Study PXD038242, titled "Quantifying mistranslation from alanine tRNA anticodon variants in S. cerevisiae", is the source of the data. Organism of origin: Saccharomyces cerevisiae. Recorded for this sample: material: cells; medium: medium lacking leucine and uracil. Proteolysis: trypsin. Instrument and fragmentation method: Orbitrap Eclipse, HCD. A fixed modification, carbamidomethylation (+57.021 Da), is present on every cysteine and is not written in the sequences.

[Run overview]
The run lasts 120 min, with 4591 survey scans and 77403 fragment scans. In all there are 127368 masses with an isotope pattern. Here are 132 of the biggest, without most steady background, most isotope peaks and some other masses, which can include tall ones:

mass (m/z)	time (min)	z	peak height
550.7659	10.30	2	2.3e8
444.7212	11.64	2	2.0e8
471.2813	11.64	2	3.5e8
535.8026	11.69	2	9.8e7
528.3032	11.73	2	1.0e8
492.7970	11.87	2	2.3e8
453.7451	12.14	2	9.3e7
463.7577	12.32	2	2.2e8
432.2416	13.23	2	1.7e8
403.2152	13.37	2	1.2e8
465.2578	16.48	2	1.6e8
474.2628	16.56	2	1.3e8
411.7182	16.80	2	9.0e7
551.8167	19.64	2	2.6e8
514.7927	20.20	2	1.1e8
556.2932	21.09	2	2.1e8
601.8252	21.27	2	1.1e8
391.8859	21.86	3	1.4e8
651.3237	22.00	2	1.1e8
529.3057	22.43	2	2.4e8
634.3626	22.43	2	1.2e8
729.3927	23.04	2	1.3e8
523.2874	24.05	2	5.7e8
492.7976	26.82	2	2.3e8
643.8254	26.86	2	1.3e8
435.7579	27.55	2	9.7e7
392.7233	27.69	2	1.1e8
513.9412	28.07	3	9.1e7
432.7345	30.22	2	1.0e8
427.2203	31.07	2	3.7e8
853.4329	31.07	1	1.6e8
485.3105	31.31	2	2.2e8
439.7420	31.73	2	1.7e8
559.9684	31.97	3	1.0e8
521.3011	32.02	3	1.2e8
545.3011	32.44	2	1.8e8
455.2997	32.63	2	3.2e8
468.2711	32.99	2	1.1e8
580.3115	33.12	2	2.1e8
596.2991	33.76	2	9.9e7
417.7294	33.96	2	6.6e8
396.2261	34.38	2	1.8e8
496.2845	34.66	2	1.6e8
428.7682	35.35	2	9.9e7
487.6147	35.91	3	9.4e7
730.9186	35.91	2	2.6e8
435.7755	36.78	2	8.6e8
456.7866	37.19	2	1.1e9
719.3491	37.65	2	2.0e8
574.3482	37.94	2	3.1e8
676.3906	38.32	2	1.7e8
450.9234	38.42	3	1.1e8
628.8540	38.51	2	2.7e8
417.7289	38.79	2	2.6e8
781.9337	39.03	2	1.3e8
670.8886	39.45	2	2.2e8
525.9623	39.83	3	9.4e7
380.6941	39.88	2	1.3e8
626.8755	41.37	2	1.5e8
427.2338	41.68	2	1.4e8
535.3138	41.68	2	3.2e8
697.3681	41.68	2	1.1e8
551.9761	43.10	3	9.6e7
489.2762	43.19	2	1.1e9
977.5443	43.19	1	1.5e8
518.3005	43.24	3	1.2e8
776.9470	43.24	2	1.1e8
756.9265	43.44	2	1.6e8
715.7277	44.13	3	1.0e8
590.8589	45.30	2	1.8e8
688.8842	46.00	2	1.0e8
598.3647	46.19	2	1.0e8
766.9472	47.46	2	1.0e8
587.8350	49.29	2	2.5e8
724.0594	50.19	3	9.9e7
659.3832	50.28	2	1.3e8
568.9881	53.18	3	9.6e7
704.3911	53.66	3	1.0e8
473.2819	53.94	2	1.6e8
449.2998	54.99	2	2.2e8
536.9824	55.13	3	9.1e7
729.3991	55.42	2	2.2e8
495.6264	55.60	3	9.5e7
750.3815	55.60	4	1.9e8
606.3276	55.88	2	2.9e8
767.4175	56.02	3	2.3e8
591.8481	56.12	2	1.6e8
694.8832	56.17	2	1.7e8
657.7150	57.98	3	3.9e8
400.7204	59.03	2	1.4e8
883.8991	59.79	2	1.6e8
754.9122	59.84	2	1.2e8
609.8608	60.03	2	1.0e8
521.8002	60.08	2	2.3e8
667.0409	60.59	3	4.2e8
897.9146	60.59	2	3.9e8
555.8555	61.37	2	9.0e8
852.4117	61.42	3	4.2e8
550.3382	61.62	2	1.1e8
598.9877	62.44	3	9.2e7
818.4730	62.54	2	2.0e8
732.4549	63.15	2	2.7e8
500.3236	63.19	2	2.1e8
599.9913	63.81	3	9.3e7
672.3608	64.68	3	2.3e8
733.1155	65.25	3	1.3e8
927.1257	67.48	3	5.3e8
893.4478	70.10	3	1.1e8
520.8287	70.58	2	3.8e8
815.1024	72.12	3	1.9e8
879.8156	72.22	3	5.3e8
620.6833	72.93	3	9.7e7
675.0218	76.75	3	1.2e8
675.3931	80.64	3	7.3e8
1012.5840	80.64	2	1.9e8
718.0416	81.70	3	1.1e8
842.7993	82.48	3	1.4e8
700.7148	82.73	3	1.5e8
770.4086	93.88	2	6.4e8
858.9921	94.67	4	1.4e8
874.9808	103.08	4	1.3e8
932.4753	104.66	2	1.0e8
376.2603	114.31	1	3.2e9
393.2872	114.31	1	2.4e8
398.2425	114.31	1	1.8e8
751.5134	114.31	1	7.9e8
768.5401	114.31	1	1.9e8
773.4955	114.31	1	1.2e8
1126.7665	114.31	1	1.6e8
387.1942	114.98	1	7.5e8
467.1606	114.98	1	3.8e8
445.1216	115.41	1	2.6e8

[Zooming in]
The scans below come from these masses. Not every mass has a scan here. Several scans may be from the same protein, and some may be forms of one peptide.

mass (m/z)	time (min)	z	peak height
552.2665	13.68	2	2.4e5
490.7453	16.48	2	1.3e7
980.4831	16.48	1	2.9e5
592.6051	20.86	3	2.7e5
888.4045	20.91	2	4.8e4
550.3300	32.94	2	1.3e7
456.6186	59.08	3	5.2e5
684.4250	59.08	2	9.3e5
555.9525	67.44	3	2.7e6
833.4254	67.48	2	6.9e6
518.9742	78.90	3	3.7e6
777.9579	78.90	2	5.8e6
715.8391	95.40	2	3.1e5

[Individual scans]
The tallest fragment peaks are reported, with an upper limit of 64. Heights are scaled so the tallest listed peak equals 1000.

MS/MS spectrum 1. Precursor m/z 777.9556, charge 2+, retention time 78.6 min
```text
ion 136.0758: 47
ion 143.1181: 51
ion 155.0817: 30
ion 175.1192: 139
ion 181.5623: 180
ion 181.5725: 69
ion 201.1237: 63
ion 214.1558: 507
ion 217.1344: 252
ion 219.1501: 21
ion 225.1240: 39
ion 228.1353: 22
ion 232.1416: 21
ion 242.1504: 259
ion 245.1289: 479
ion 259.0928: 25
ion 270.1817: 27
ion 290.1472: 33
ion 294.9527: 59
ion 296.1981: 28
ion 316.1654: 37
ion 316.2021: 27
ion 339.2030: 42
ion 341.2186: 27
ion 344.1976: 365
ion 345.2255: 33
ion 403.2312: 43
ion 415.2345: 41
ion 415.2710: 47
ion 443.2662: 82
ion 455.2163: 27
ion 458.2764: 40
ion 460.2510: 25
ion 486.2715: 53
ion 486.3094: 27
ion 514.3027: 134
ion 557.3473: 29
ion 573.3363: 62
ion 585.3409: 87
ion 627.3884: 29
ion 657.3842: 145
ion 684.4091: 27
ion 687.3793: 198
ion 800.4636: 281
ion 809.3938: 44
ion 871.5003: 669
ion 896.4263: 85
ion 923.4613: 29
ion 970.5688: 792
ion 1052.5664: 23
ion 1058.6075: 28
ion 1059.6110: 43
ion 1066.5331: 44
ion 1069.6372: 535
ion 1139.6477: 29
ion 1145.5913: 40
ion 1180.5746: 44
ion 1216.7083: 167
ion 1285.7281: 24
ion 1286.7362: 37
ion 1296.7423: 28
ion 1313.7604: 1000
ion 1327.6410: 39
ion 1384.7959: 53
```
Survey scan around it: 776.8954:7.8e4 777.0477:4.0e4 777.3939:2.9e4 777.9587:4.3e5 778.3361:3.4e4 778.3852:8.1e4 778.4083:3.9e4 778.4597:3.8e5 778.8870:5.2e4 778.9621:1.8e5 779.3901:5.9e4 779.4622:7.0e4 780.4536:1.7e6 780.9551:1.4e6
Putative IDs:
#1 K[Acetyl]APFVVALNK[Acetyl]IDR (confidence 0.90)
From: Eukaryotic translation initiation factor 5B (FUN12, P39730)
Fragment ions: 1313.7604 is y11 | 970.5688 is y8 | 871.5003 is y7 | 1069.6372 is y9 | 214.1558 is a2 | 245.1289 is PF internal | 344.1976 is PFV internal | 800.4636 is y6 | 242.1504 is b2 | 217.1344 is PF-CO internal | 687.3793 is y5 | 1216.7083 is y10 | 657.3842 is y11^2 | 175.1192 is y1 | 514.3027 is PFVVA internal | 585.3409 is b5 | 443.2662 is PFVV internal | 573.3363 is y4 | 486.2715 is b4 | 1384.7959 is y12 | 143.1181 is a1 | 403.2312 is y3 | 339.2030 is b3 | 415.2345 is APFV internal | 458.2764 is a4 | 225.1240 is b2-NH3 | 316.1654 is APF internal | 290.1472 is y2 | 557.3473 is a5 | 627.3884 is PFVVAL internal | 1296.7423 is y11-NH3 | 684.4091 is b6 | 270.1817 is VVA internal | 228.1353 is LN internal

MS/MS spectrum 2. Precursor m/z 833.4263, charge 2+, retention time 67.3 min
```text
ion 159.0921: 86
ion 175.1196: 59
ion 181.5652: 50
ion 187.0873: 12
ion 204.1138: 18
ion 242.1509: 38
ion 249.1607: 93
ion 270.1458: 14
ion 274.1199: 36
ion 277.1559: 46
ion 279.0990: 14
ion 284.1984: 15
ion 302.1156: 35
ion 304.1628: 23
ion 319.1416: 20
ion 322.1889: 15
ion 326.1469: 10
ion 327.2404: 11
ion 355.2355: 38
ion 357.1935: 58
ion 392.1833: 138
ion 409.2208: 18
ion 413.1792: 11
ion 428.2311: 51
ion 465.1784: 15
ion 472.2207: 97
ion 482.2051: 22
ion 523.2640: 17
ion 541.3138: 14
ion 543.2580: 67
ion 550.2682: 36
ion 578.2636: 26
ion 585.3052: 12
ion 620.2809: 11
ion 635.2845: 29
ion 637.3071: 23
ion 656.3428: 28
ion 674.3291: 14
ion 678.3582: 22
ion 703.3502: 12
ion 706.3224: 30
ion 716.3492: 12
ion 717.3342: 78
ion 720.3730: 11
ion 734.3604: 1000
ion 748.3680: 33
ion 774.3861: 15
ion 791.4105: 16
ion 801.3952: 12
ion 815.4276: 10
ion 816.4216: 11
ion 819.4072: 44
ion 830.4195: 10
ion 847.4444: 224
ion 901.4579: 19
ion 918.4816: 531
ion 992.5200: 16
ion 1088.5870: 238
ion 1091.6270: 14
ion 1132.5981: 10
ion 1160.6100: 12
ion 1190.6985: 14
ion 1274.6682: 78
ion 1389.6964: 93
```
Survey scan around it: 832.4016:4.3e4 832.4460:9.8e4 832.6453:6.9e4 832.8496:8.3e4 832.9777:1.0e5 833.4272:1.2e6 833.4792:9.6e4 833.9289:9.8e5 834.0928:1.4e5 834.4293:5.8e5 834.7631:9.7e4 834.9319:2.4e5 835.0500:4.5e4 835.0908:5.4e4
Putative IDs:
#1 LYDWK[Acetyl]AIPNNSFR (confidence 0.99)
From: Eukaryotic translation initiation factor 5B (FUN12, P39730)
Fragment ions: 734.3604 is y6 | 918.4816 is y8 | 1088.5870 is y9 | 847.4444 is y7 | 392.1833 is b3 | 472.2207 is DWK[Acetyl] internal | 249.1607 is a2 | 1389.6964 is y11 | 159.0921 is W immonium | 1274.6682 is y10 | 717.3342 is y6-NH3 | 543.2580 is DWK[Acetyl]A internal | 175.1196 is y1 | 357.1935 is WK[Acetyl] internal | 428.2311 is WK[Acetyl]A internal | 277.1559 is b2 | 819.4072 is b6 | 242.1509 is K[Acetyl]A internal | 355.2355 is K[Acetyl]AI internal | 274.1199 is DW-CO internal | 550.2682 is a4 | 302.1156 is DW internal | 748.3680 is b5 | 635.2845 is YDWK[Acetyl] internal | 578.2636 is b4 | 637.3071 is y5 | 901.4579 is y8-NH3 | 409.2208 is y3 | 523.2640 is y4 | 791.4105 is a6 | 322.1889 is y2 | 465.1784 is YDW internal | 279.0990 is YD internal | 541.3138 is WK[Acetyl]AI internal | 716.3492 is y6-H2O | 801.3952 is b6-H2O | 413.1792 is PNNS internal | 620.2809 is y5-NH3 | 720.3730 is a5 | 830.4195 is y7-NH3 | 326.1469 is PNN internal

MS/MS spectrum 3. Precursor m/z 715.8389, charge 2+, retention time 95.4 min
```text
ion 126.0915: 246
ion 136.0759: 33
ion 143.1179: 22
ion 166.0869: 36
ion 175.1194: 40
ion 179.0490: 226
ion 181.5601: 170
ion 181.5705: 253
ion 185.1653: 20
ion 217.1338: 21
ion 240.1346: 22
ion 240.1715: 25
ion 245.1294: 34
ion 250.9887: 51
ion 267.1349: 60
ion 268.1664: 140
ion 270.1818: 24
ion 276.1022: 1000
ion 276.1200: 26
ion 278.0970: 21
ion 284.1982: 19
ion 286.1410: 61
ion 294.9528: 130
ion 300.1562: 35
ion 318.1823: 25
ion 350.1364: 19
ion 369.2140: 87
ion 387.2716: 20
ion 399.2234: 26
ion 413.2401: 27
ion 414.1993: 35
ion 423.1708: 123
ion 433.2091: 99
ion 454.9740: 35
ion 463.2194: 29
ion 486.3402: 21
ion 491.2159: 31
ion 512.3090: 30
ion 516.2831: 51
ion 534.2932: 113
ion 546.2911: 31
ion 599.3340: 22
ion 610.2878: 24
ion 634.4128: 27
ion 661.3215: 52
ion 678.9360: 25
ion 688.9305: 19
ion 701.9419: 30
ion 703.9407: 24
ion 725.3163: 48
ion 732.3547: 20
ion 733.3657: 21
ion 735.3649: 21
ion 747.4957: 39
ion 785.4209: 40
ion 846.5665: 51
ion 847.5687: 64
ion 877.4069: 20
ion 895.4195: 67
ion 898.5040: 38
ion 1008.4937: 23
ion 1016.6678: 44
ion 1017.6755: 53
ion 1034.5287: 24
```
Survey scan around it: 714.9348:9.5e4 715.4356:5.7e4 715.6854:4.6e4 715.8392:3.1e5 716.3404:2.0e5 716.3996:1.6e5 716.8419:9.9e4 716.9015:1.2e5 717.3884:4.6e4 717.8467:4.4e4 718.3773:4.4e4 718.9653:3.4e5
Putative IDs:
#1 K[Acetyl]DFLDYAIFPC (confidence 0.99)
From: Eukaryotic translation initiation factor 5B (FUN12, P39730)
Fragment ions: 276.1022 is y2 | 126.0915 is K(ac)-NH3 immonium | 179.0490 is y1 | 423.1708 is y3 | 433.2091 is b3 | 895.4195 is b7 | 286.1410 is b2 | 661.3215 is b5 | 245.1294 is FP internal | 136.0759 is Y immonium | 546.2911 is b4 | 491.2159 is DFLD internal | 463.2194 is LDYA internal | 143.1179 is a1 | 217.1338 is FP-CO internal | 877.4069 is b7-H2O | 350.1364 is DYA internal

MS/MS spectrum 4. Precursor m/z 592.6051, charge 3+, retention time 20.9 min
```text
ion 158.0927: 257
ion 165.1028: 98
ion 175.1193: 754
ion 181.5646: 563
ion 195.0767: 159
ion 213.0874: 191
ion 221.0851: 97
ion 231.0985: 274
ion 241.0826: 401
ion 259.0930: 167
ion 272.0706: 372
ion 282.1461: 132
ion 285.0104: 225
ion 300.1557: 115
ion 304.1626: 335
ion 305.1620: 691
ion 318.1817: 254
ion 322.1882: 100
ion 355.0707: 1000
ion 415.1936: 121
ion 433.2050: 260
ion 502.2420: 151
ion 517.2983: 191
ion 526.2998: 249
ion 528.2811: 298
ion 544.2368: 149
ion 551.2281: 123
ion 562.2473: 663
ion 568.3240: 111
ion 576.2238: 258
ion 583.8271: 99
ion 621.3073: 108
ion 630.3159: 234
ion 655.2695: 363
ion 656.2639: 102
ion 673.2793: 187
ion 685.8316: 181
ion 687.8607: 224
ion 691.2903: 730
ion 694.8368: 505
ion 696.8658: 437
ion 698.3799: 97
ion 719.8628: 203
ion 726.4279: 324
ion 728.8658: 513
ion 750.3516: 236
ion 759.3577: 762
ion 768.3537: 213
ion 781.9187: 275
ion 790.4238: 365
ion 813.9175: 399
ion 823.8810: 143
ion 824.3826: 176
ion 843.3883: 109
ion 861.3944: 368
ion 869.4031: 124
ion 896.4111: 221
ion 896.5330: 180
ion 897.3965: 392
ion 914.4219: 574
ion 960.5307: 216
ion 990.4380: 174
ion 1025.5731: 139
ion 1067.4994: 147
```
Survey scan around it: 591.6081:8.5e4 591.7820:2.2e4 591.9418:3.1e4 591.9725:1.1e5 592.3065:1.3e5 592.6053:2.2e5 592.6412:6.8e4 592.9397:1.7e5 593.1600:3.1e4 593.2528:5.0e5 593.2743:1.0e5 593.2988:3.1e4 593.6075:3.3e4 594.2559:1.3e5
Putative IDs:
#1 EEEERLEK[Acetyl]EEEER (confidence 0.99)
From: Eukaryotic translation initiation factor 5B (FUN12, P39730)
Fragment ions: 759.3577 is y11^2 | 175.1193 is y1 | 691.2903 is y5 | 562.2473 is y4 | 694.8368 is y10^2 | 241.0826 is b2-H2O | 897.3965 is b7-H2O | 861.3944 is y6 | 655.2695 is b5-H2O | 304.1626 is y2 | 528.2811 is EERL internal | 231.0985 is a2 | 433.2050 is y3 | 158.0927 is y1-NH3 | 750.3516 is y11-H2O^2 | 630.3159 is y9^2 | 768.3537 is b6-H2O | 673.2793 is b5 | 685.8316 is y10-H2O^2 | 824.3826 is y12^2 isotope | 990.4380 is y7 | 259.0930 is b2 | 544.2368 is y4-H2O | 1067.4994 is b8-H2O | 823.8810 is y12^2 | 282.1461 is EK[Acetyl]-H2O internal | 415.1936 is y3-H2O | 300.1557 is EK[Acetyl] internal | 843.3883 is y6-H2O | 621.3073 is y9-H2O^2

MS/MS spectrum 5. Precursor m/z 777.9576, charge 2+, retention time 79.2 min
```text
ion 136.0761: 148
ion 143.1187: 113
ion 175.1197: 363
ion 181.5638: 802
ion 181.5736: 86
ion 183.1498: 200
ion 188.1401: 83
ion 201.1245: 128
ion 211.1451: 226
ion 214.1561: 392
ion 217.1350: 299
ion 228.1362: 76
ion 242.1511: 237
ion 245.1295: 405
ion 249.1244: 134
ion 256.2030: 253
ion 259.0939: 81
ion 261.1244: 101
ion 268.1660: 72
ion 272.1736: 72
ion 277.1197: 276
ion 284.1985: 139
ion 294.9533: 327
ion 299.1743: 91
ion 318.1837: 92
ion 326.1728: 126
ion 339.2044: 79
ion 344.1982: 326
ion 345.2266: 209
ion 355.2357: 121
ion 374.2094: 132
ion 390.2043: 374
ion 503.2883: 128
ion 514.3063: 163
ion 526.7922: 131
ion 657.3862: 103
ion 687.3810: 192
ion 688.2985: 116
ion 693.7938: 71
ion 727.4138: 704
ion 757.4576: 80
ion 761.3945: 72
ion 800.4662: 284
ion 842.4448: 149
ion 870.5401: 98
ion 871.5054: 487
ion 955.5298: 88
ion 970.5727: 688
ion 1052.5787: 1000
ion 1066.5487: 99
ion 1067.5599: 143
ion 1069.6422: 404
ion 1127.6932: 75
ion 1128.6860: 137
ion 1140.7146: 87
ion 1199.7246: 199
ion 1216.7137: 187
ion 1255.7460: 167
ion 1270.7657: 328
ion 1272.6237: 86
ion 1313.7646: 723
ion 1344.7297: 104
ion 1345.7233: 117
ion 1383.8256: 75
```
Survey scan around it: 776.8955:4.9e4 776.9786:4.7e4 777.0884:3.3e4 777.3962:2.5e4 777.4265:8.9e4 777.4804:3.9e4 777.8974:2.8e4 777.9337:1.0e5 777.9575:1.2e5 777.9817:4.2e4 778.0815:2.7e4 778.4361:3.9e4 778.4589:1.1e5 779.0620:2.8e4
Same precursor as scan 1. The peaks in common include scan 1's y5, y6, y7, y8, y9, y10, y11 and y11^2.
Putative IDs:
#1 K[Acetyl]APFVVALNK[Acetyl]IDR (confidence 0.90)
From: Eukaryotic translation initiation factor 5B (FUN12, P39730)
Fragment ions: 1313.7646 is y11 | 970.5727 is y8 | 871.5054 is y7 | 1069.6422 is y9 | 214.1561 is a2 | 175.1197 is y1 | 344.1982 is PFV internal | 800.4662 is y6 | 242.1511 is b2 | 687.3810 is y5 | 1216.7137 is y10 | 514.3063 is PFVVA internal | 284.1985 is VAL internal | 143.1187 is a1 | 657.3862 is y11^2 | 299.1743 is ALN internal | 339.2044 is b3

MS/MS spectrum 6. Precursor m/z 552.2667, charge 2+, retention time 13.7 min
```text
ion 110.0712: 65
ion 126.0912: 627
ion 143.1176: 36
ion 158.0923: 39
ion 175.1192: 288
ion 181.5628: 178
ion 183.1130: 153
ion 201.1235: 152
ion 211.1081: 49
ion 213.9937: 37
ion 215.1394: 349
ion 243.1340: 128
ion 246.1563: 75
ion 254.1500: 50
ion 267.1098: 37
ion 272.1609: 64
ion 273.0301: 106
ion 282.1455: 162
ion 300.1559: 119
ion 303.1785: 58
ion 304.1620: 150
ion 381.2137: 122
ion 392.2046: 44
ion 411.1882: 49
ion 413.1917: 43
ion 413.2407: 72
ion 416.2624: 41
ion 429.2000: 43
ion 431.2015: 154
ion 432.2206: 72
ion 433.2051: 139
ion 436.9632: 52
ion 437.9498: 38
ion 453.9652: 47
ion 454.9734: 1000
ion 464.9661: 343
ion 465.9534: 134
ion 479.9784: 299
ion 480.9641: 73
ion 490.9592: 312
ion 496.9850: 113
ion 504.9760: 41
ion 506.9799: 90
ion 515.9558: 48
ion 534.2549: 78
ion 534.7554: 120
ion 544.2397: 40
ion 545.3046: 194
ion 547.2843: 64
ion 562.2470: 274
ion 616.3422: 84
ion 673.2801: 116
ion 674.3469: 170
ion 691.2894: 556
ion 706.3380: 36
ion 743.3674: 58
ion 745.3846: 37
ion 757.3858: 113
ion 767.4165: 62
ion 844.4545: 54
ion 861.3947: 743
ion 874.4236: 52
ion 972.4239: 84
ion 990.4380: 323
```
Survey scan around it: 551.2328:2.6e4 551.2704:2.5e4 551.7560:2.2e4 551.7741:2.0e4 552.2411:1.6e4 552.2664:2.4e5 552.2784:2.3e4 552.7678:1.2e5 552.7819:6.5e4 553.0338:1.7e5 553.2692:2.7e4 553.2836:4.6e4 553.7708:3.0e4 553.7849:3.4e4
Relative to scan 4, this peptide measures about 672.27 Da lighter. Shared peaks include that scan's y1, y2, y3, y4, y5, y6 and y7.
Putative IDs:
#1 LEK[Acetyl]EEEER (confidence 0.99)
From: Eukaryotic translation initiation factor 5B (FUN12, P39730)
Fragment ions: 861.3947 is y6 | 126.0912 is K(ac)-NH3 immonium | 691.2894 is y5 | 215.1394 is a2 | 990.4380 is y7 | 175.1192 is y1 | 562.2470 is y4 | 431.2015 is y6^2 | 304.1620 is y2 | 433.2051 is y3 | 243.1340 is b2 | 673.2801 is y5-H2O | 972.4239 is y7-H2O | 413.2407 is b3 | 411.1882 is EK[Acetyl]E-H2O internal | 429.2000 is EK[Acetyl]E internal | 544.2397 is y4-H2O | 158.0923 is y1-NH3 | 143.1176 is K(ac) immonium

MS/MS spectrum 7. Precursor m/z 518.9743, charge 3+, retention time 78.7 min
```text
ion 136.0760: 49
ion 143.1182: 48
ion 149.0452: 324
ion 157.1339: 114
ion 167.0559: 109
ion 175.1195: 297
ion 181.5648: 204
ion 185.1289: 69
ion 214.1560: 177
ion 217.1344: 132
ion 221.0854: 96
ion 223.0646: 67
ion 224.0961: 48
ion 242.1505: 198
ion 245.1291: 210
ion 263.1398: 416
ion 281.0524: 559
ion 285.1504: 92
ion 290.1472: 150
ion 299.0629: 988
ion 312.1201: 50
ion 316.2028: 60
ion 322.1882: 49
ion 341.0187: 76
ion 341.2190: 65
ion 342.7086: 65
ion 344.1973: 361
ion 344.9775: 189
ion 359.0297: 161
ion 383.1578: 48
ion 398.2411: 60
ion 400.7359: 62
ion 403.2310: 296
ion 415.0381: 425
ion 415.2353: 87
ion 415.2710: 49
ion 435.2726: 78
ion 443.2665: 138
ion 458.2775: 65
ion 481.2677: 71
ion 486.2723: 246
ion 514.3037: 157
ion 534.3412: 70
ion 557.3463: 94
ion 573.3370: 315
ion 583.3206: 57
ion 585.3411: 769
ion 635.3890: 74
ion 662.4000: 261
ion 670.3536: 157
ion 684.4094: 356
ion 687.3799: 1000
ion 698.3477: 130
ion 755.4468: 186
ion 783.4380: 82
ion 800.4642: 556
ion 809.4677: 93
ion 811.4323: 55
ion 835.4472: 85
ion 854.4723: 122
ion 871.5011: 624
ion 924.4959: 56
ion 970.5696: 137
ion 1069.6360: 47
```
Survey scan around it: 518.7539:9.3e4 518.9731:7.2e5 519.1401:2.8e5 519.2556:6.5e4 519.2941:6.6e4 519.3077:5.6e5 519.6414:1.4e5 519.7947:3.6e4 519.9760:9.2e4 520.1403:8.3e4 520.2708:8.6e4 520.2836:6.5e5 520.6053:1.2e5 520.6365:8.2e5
Same neutral mass as scan 5, in a different charge state. Recurring here: scan 5's b2, y1, y5, y6, y7, y8 and y9.
Putative IDs:
#1 K[Acetyl]APFVVALNK[Acetyl]IDR (confidence 0.85)
From: Eukaryotic translation initiation factor 5B (FUN12, P39730)
Fragment ions: 687.3799 is y5 | 585.3411 is b5 | 871.5011 is y7 | 800.4642 is y6 | 344.1973 is y5^2 | 684.4094 is b6 | 573.3370 is y4 | 175.1195 is y1 | 403.2310 is y3 | 486.2723 is b4 | 245.1291 is PF internal | 242.1505 is b2 | 755.4468 is b7 | 214.1560 is a2 | 670.3536 is y5-NH3 | 514.3037 is PFVVA internal | 290.1472 is y2 | 443.2665 is PFVV internal | 970.5696 is y8 | 217.1344 is PF-CO internal | 854.4723 is y7-NH3 | 157.1339 is AL-CO internal | 557.3463 is a5 | 415.2353 is APFV internal | 783.4380 is y6-NH3 | 185.1289 is AL internal | 458.2775 is a4 | 342.7086 is b6^2 | 400.7359 is y6^2 | 398.2411 is LNK[Acetyl] internal | 143.1182 is a1 | 1069.6360 is y9

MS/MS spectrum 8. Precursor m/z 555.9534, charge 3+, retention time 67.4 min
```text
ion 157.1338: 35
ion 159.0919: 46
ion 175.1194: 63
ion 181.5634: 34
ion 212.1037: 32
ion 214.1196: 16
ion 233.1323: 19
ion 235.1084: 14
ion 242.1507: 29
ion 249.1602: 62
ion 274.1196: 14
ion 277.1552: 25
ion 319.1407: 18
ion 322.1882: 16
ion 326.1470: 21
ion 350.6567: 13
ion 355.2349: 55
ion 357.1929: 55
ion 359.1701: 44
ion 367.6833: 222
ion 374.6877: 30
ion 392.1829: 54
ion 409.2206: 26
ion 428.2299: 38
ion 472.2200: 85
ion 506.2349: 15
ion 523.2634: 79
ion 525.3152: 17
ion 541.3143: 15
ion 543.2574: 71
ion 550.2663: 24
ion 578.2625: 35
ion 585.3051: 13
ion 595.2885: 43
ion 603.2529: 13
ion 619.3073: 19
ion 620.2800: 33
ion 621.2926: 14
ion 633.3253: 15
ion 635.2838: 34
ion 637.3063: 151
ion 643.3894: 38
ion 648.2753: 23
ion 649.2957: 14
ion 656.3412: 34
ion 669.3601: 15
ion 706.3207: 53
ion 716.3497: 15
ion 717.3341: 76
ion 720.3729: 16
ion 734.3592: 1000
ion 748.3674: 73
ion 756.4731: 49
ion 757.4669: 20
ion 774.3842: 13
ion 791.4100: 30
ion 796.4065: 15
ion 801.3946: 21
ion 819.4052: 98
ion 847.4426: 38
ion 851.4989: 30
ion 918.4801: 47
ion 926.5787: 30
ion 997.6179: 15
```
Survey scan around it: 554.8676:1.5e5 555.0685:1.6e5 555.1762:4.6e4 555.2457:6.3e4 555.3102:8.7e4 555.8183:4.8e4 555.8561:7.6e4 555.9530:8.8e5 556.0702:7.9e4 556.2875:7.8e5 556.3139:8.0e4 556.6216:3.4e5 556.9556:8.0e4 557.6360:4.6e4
Same neutral mass as scan 2, in a different charge state and at about the same time. The peaks in common include scan 2's y1, y2, y3, y4, y5, y6, y7 and y8.
Putative IDs:
#1 LYDWK[Acetyl]AIPNNSFR (confidence 0.99)
From: Eukaryotic translation initiation factor 5B (FUN12, P39730)
Fragment ions: 734.3592 is y6 | 367.6833 is y6^2 | 637.3063 is y5 | 819.4052 is b6 | 472.2200 is DWK[Acetyl] internal | 523.2634 is y4 | 717.3341 is y6-NH3 | 748.3674 is b5 | 543.2574 is DWK[Acetyl]A internal | 175.1194 is y1 | 249.1602 is a2 | 355.2349 is K[Acetyl]AI internal | 357.1929 is WK[Acetyl] internal | 392.1829 is b3 | 918.4801 is y8 | 159.0919 is W immonium | 359.1701 is y6-NH3^2 | 428.2299 is WK[Acetyl]A internal | 847.4426 is y7 | 578.2625 is b4 | 635.2838 is YDWK[Acetyl] internal | 620.2800 is y5-NH3 | 212.1037 is PN internal | 791.4100 is a6 | 374.6877 is b5^2 | 242.1507 is K[Acetyl]A internal | 409.2206 is y3 | 277.1552 is b2 | 550.2663 is a4 | 326.1470 is PNN internal | 801.3946 is b6-H2O | 720.3729 is a5 | 322.1882 is y2 | 506.2349 is y4-NH3 | 716.3497 is y6-H2O | 541.3143 is WK[Acetyl]AI internal | 235.1084 is SF internal

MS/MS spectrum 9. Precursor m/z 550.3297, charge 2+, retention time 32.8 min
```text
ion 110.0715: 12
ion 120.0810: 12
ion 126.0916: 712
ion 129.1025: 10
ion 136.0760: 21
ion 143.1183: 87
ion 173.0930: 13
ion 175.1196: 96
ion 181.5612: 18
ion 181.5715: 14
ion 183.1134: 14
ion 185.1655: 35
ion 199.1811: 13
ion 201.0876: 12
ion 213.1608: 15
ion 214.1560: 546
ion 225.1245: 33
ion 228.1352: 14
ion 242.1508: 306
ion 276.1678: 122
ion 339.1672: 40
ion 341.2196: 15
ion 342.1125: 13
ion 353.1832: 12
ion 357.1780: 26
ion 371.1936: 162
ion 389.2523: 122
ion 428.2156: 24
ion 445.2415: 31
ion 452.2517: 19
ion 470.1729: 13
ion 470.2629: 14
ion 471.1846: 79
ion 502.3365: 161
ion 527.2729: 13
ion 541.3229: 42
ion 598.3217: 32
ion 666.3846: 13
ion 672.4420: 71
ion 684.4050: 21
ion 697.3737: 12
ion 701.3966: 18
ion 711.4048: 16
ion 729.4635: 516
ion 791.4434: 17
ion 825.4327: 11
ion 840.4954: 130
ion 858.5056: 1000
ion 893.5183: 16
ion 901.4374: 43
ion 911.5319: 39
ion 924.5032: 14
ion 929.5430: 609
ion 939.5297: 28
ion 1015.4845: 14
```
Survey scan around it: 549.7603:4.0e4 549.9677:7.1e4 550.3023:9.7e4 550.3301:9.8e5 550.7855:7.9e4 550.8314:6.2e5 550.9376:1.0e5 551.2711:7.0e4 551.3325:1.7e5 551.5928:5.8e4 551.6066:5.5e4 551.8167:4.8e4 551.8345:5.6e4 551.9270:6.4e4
Putative IDs:
#1 K[Acetyl]AEGK[Acetyl]LLTR (confidence 0.90)
From: Eukaryotic translation initiation factor 5B (FUN12, P39730)
Fragment ions: 858.5056 is y7 | 126.0916 is K(ac)-NH3 immonium | 929.5430 is y8 | 214.1560 is a2 | 729.4635 is y6 | 242.1508 is b2 | 371.1936 is b3 | 502.3365 is y4 | 840.4954 is y7-H2O | 389.2523 is y3 | 276.1678 is y2 | 175.1196 is y1 | 143.1183 is a1 | 672.4420 is y5 | 541.3229 is precursor-H2O^2 | 339.1672 is EGK[Acetyl]-H2O internal | 911.5319 is y8-H2O | 225.1245 is b2-NH3 | 598.3217 is b5 | 357.1780 is EGK[Acetyl] internal | 428.2156 is b4 | 711.4048 is b6 | 341.2196 is GK[Acetyl]L internal | 228.1352 is GK[Acetyl] internal | 470.2629 is EGK[Acetyl]L internal | 173.0930 is AE-CO internal | 353.1832 is b3-H2O | 201.0876 is AE internal

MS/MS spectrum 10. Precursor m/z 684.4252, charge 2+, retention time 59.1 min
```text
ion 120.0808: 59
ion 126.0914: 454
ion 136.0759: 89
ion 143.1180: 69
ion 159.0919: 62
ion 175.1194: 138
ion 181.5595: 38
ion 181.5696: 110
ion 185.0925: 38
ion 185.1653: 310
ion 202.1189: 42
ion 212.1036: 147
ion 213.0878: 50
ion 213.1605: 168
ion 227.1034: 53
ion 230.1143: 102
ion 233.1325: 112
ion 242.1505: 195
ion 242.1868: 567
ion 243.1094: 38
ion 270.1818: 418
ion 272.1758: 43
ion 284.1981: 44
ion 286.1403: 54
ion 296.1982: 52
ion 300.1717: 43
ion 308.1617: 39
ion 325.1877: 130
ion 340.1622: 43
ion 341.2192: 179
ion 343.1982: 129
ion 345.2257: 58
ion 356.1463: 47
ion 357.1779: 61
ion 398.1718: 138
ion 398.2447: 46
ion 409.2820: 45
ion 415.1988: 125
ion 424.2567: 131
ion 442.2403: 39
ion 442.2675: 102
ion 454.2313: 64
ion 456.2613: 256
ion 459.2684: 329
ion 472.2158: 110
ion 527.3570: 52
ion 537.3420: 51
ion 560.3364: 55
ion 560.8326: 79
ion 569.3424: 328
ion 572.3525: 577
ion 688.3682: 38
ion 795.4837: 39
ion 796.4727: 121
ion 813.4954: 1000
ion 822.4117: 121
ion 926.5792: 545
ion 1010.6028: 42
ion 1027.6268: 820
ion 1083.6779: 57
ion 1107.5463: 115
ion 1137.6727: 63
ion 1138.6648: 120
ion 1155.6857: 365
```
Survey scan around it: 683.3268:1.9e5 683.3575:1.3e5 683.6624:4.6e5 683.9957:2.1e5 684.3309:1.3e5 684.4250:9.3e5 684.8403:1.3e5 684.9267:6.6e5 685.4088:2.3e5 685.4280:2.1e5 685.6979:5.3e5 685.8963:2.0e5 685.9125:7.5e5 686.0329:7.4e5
Putative IDs:
#1 VLQTLQIINK[Acetyl]R (confidence 0.99)
From: Eukaryotic translation initiation factor 5B (FUN12, P39730)
Fragment ions: 813.4954 is y6 | 1027.6268 is y8 | 572.3525 is y4 | 926.5792 is y7 | 126.0914 is K(ac)-NH3 immonium | 1155.6857 is y9 | 459.2684 is y3 | 569.3424 is y9-H2O^2 | 185.1653 is a2 | 242.1505 is LQ internal | 341.2192 is b3 | 213.1605 is b2 | 212.1036 is QT-H2O internal | 175.1194 is y1 | 424.2567 is b4-H2O | 325.1877 is LQT-H2O internal | 343.1982 is LQT internal | 796.4727 is y6-NH3 | 1138.6648 is y9-NH3 | 230.1143 is QT internal | 442.2675 is b4 | 143.1180 is K(ac) immonium | 1137.6727 is y9-H2O | 345.2257 is y2 | 537.3420 is b5-H2O | 202.1189 is QT-CO internal | 1010.6028 is y8-NH3 | 442.2403 is y3-NH3

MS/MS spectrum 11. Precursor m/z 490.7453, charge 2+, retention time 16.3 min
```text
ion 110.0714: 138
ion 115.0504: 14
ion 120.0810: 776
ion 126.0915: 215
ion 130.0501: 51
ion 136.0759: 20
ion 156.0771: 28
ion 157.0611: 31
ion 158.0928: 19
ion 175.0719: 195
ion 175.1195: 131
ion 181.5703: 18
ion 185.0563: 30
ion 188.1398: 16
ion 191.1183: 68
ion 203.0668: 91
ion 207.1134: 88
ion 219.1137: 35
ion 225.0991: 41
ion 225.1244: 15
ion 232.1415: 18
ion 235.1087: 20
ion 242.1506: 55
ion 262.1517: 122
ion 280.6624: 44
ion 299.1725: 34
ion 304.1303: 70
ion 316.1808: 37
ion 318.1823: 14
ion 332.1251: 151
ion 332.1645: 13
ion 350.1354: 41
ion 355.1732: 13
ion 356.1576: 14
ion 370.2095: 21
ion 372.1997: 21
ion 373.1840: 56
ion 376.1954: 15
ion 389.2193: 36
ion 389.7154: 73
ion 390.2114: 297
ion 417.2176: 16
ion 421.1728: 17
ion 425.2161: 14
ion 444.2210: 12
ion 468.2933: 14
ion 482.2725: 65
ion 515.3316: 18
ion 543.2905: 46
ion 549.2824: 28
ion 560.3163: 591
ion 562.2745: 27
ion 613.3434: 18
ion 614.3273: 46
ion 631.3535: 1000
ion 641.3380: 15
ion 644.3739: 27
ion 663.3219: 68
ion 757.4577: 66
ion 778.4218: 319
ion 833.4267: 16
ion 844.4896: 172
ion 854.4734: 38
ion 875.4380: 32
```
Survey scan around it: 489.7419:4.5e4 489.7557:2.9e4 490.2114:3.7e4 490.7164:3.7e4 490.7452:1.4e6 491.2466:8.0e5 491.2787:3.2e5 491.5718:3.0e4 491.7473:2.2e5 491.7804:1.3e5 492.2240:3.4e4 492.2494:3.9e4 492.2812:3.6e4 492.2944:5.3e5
Putative IDs:
#1 DSFAK[Acetyl]QSR (confidence 0.99)
From: Eukaryotic translation initiation factor 5B (FUN12, P39730)
Fragment ions: 631.3535 is y5 | 120.0810 is F immonium | 560.3163 is y4 | 778.4218 is y6 | 390.2114 is y3 | 126.0915 is K(ac)-NH3 immonium | 175.0719 is a2 | 332.1251 is b3-H2O | 175.1195 is y1 | 262.1517 is y2 | 203.0668 is b2 | 207.1134 is SF-CO internal | 389.7154 is y6^2 | 191.1183 is FA-CO internal | 373.1840 is y3-NH3 | 242.1506 is AK[Acetyl] internal | 614.3273 is y5-NH3 | 543.2905 is y4-NH3 | 280.6624 is y4^2 | 350.1354 is b3 | 316.1808 is y5^2 | 389.2193 is FAK[Acetyl] internal | 219.1137 is FA internal | 299.1725 is K[Acetyl]Q internal | 185.0563 is b2-H2O | 372.1997 is y3-H2O | 370.2095 is AK[Acetyl]Q internal | 235.1087 is SF internal | 158.0928 is y1-NH3 | 613.3434 is y5-H2O | 421.1728 is b4

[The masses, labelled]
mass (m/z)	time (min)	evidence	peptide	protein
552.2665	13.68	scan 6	LEK[Acetyl]EEEER	FUN12
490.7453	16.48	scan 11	DSFAK[Acetyl]QSR	FUN12
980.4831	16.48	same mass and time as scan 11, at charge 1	DSFAK[Acetyl]QSR	FUN12
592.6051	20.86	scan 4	EEEERLEK[Acetyl]EEEER	FUN12
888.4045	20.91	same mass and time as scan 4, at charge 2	EEEERLEK[Acetyl]EEEER	FUN12
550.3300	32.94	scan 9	K[Acetyl]AEGK[Acetyl]LLTR	FUN12
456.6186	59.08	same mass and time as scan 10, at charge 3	VLQTLQIINK[Acetyl]R	FUN12
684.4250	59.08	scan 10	VLQTLQIINK[Acetyl]R	FUN12
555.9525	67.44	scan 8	LYDWK[Acetyl]AIPNNSFR	FUN12
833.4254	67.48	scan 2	LYDWK[Acetyl]AIPNNSFR	FUN12
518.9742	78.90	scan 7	K[Acetyl]APFVVALNK[Acetyl]IDR	FUN12
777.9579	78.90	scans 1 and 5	K[Acetyl]APFVVALNK[Acetyl]IDR	FUN12
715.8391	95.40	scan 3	K[Acetyl]DFLDYAIFPC	FUN12

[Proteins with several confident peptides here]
- Scans 1, 2, 3, 4, 5, 6, 7, 8, 9, 10 and 11: 8 peptides of Eukaryotic translation initiation factor 5B (FUN12, P39730). These scans cover residues 192-204, 231-239, 522-555 and 856-877 of its 1002 residues.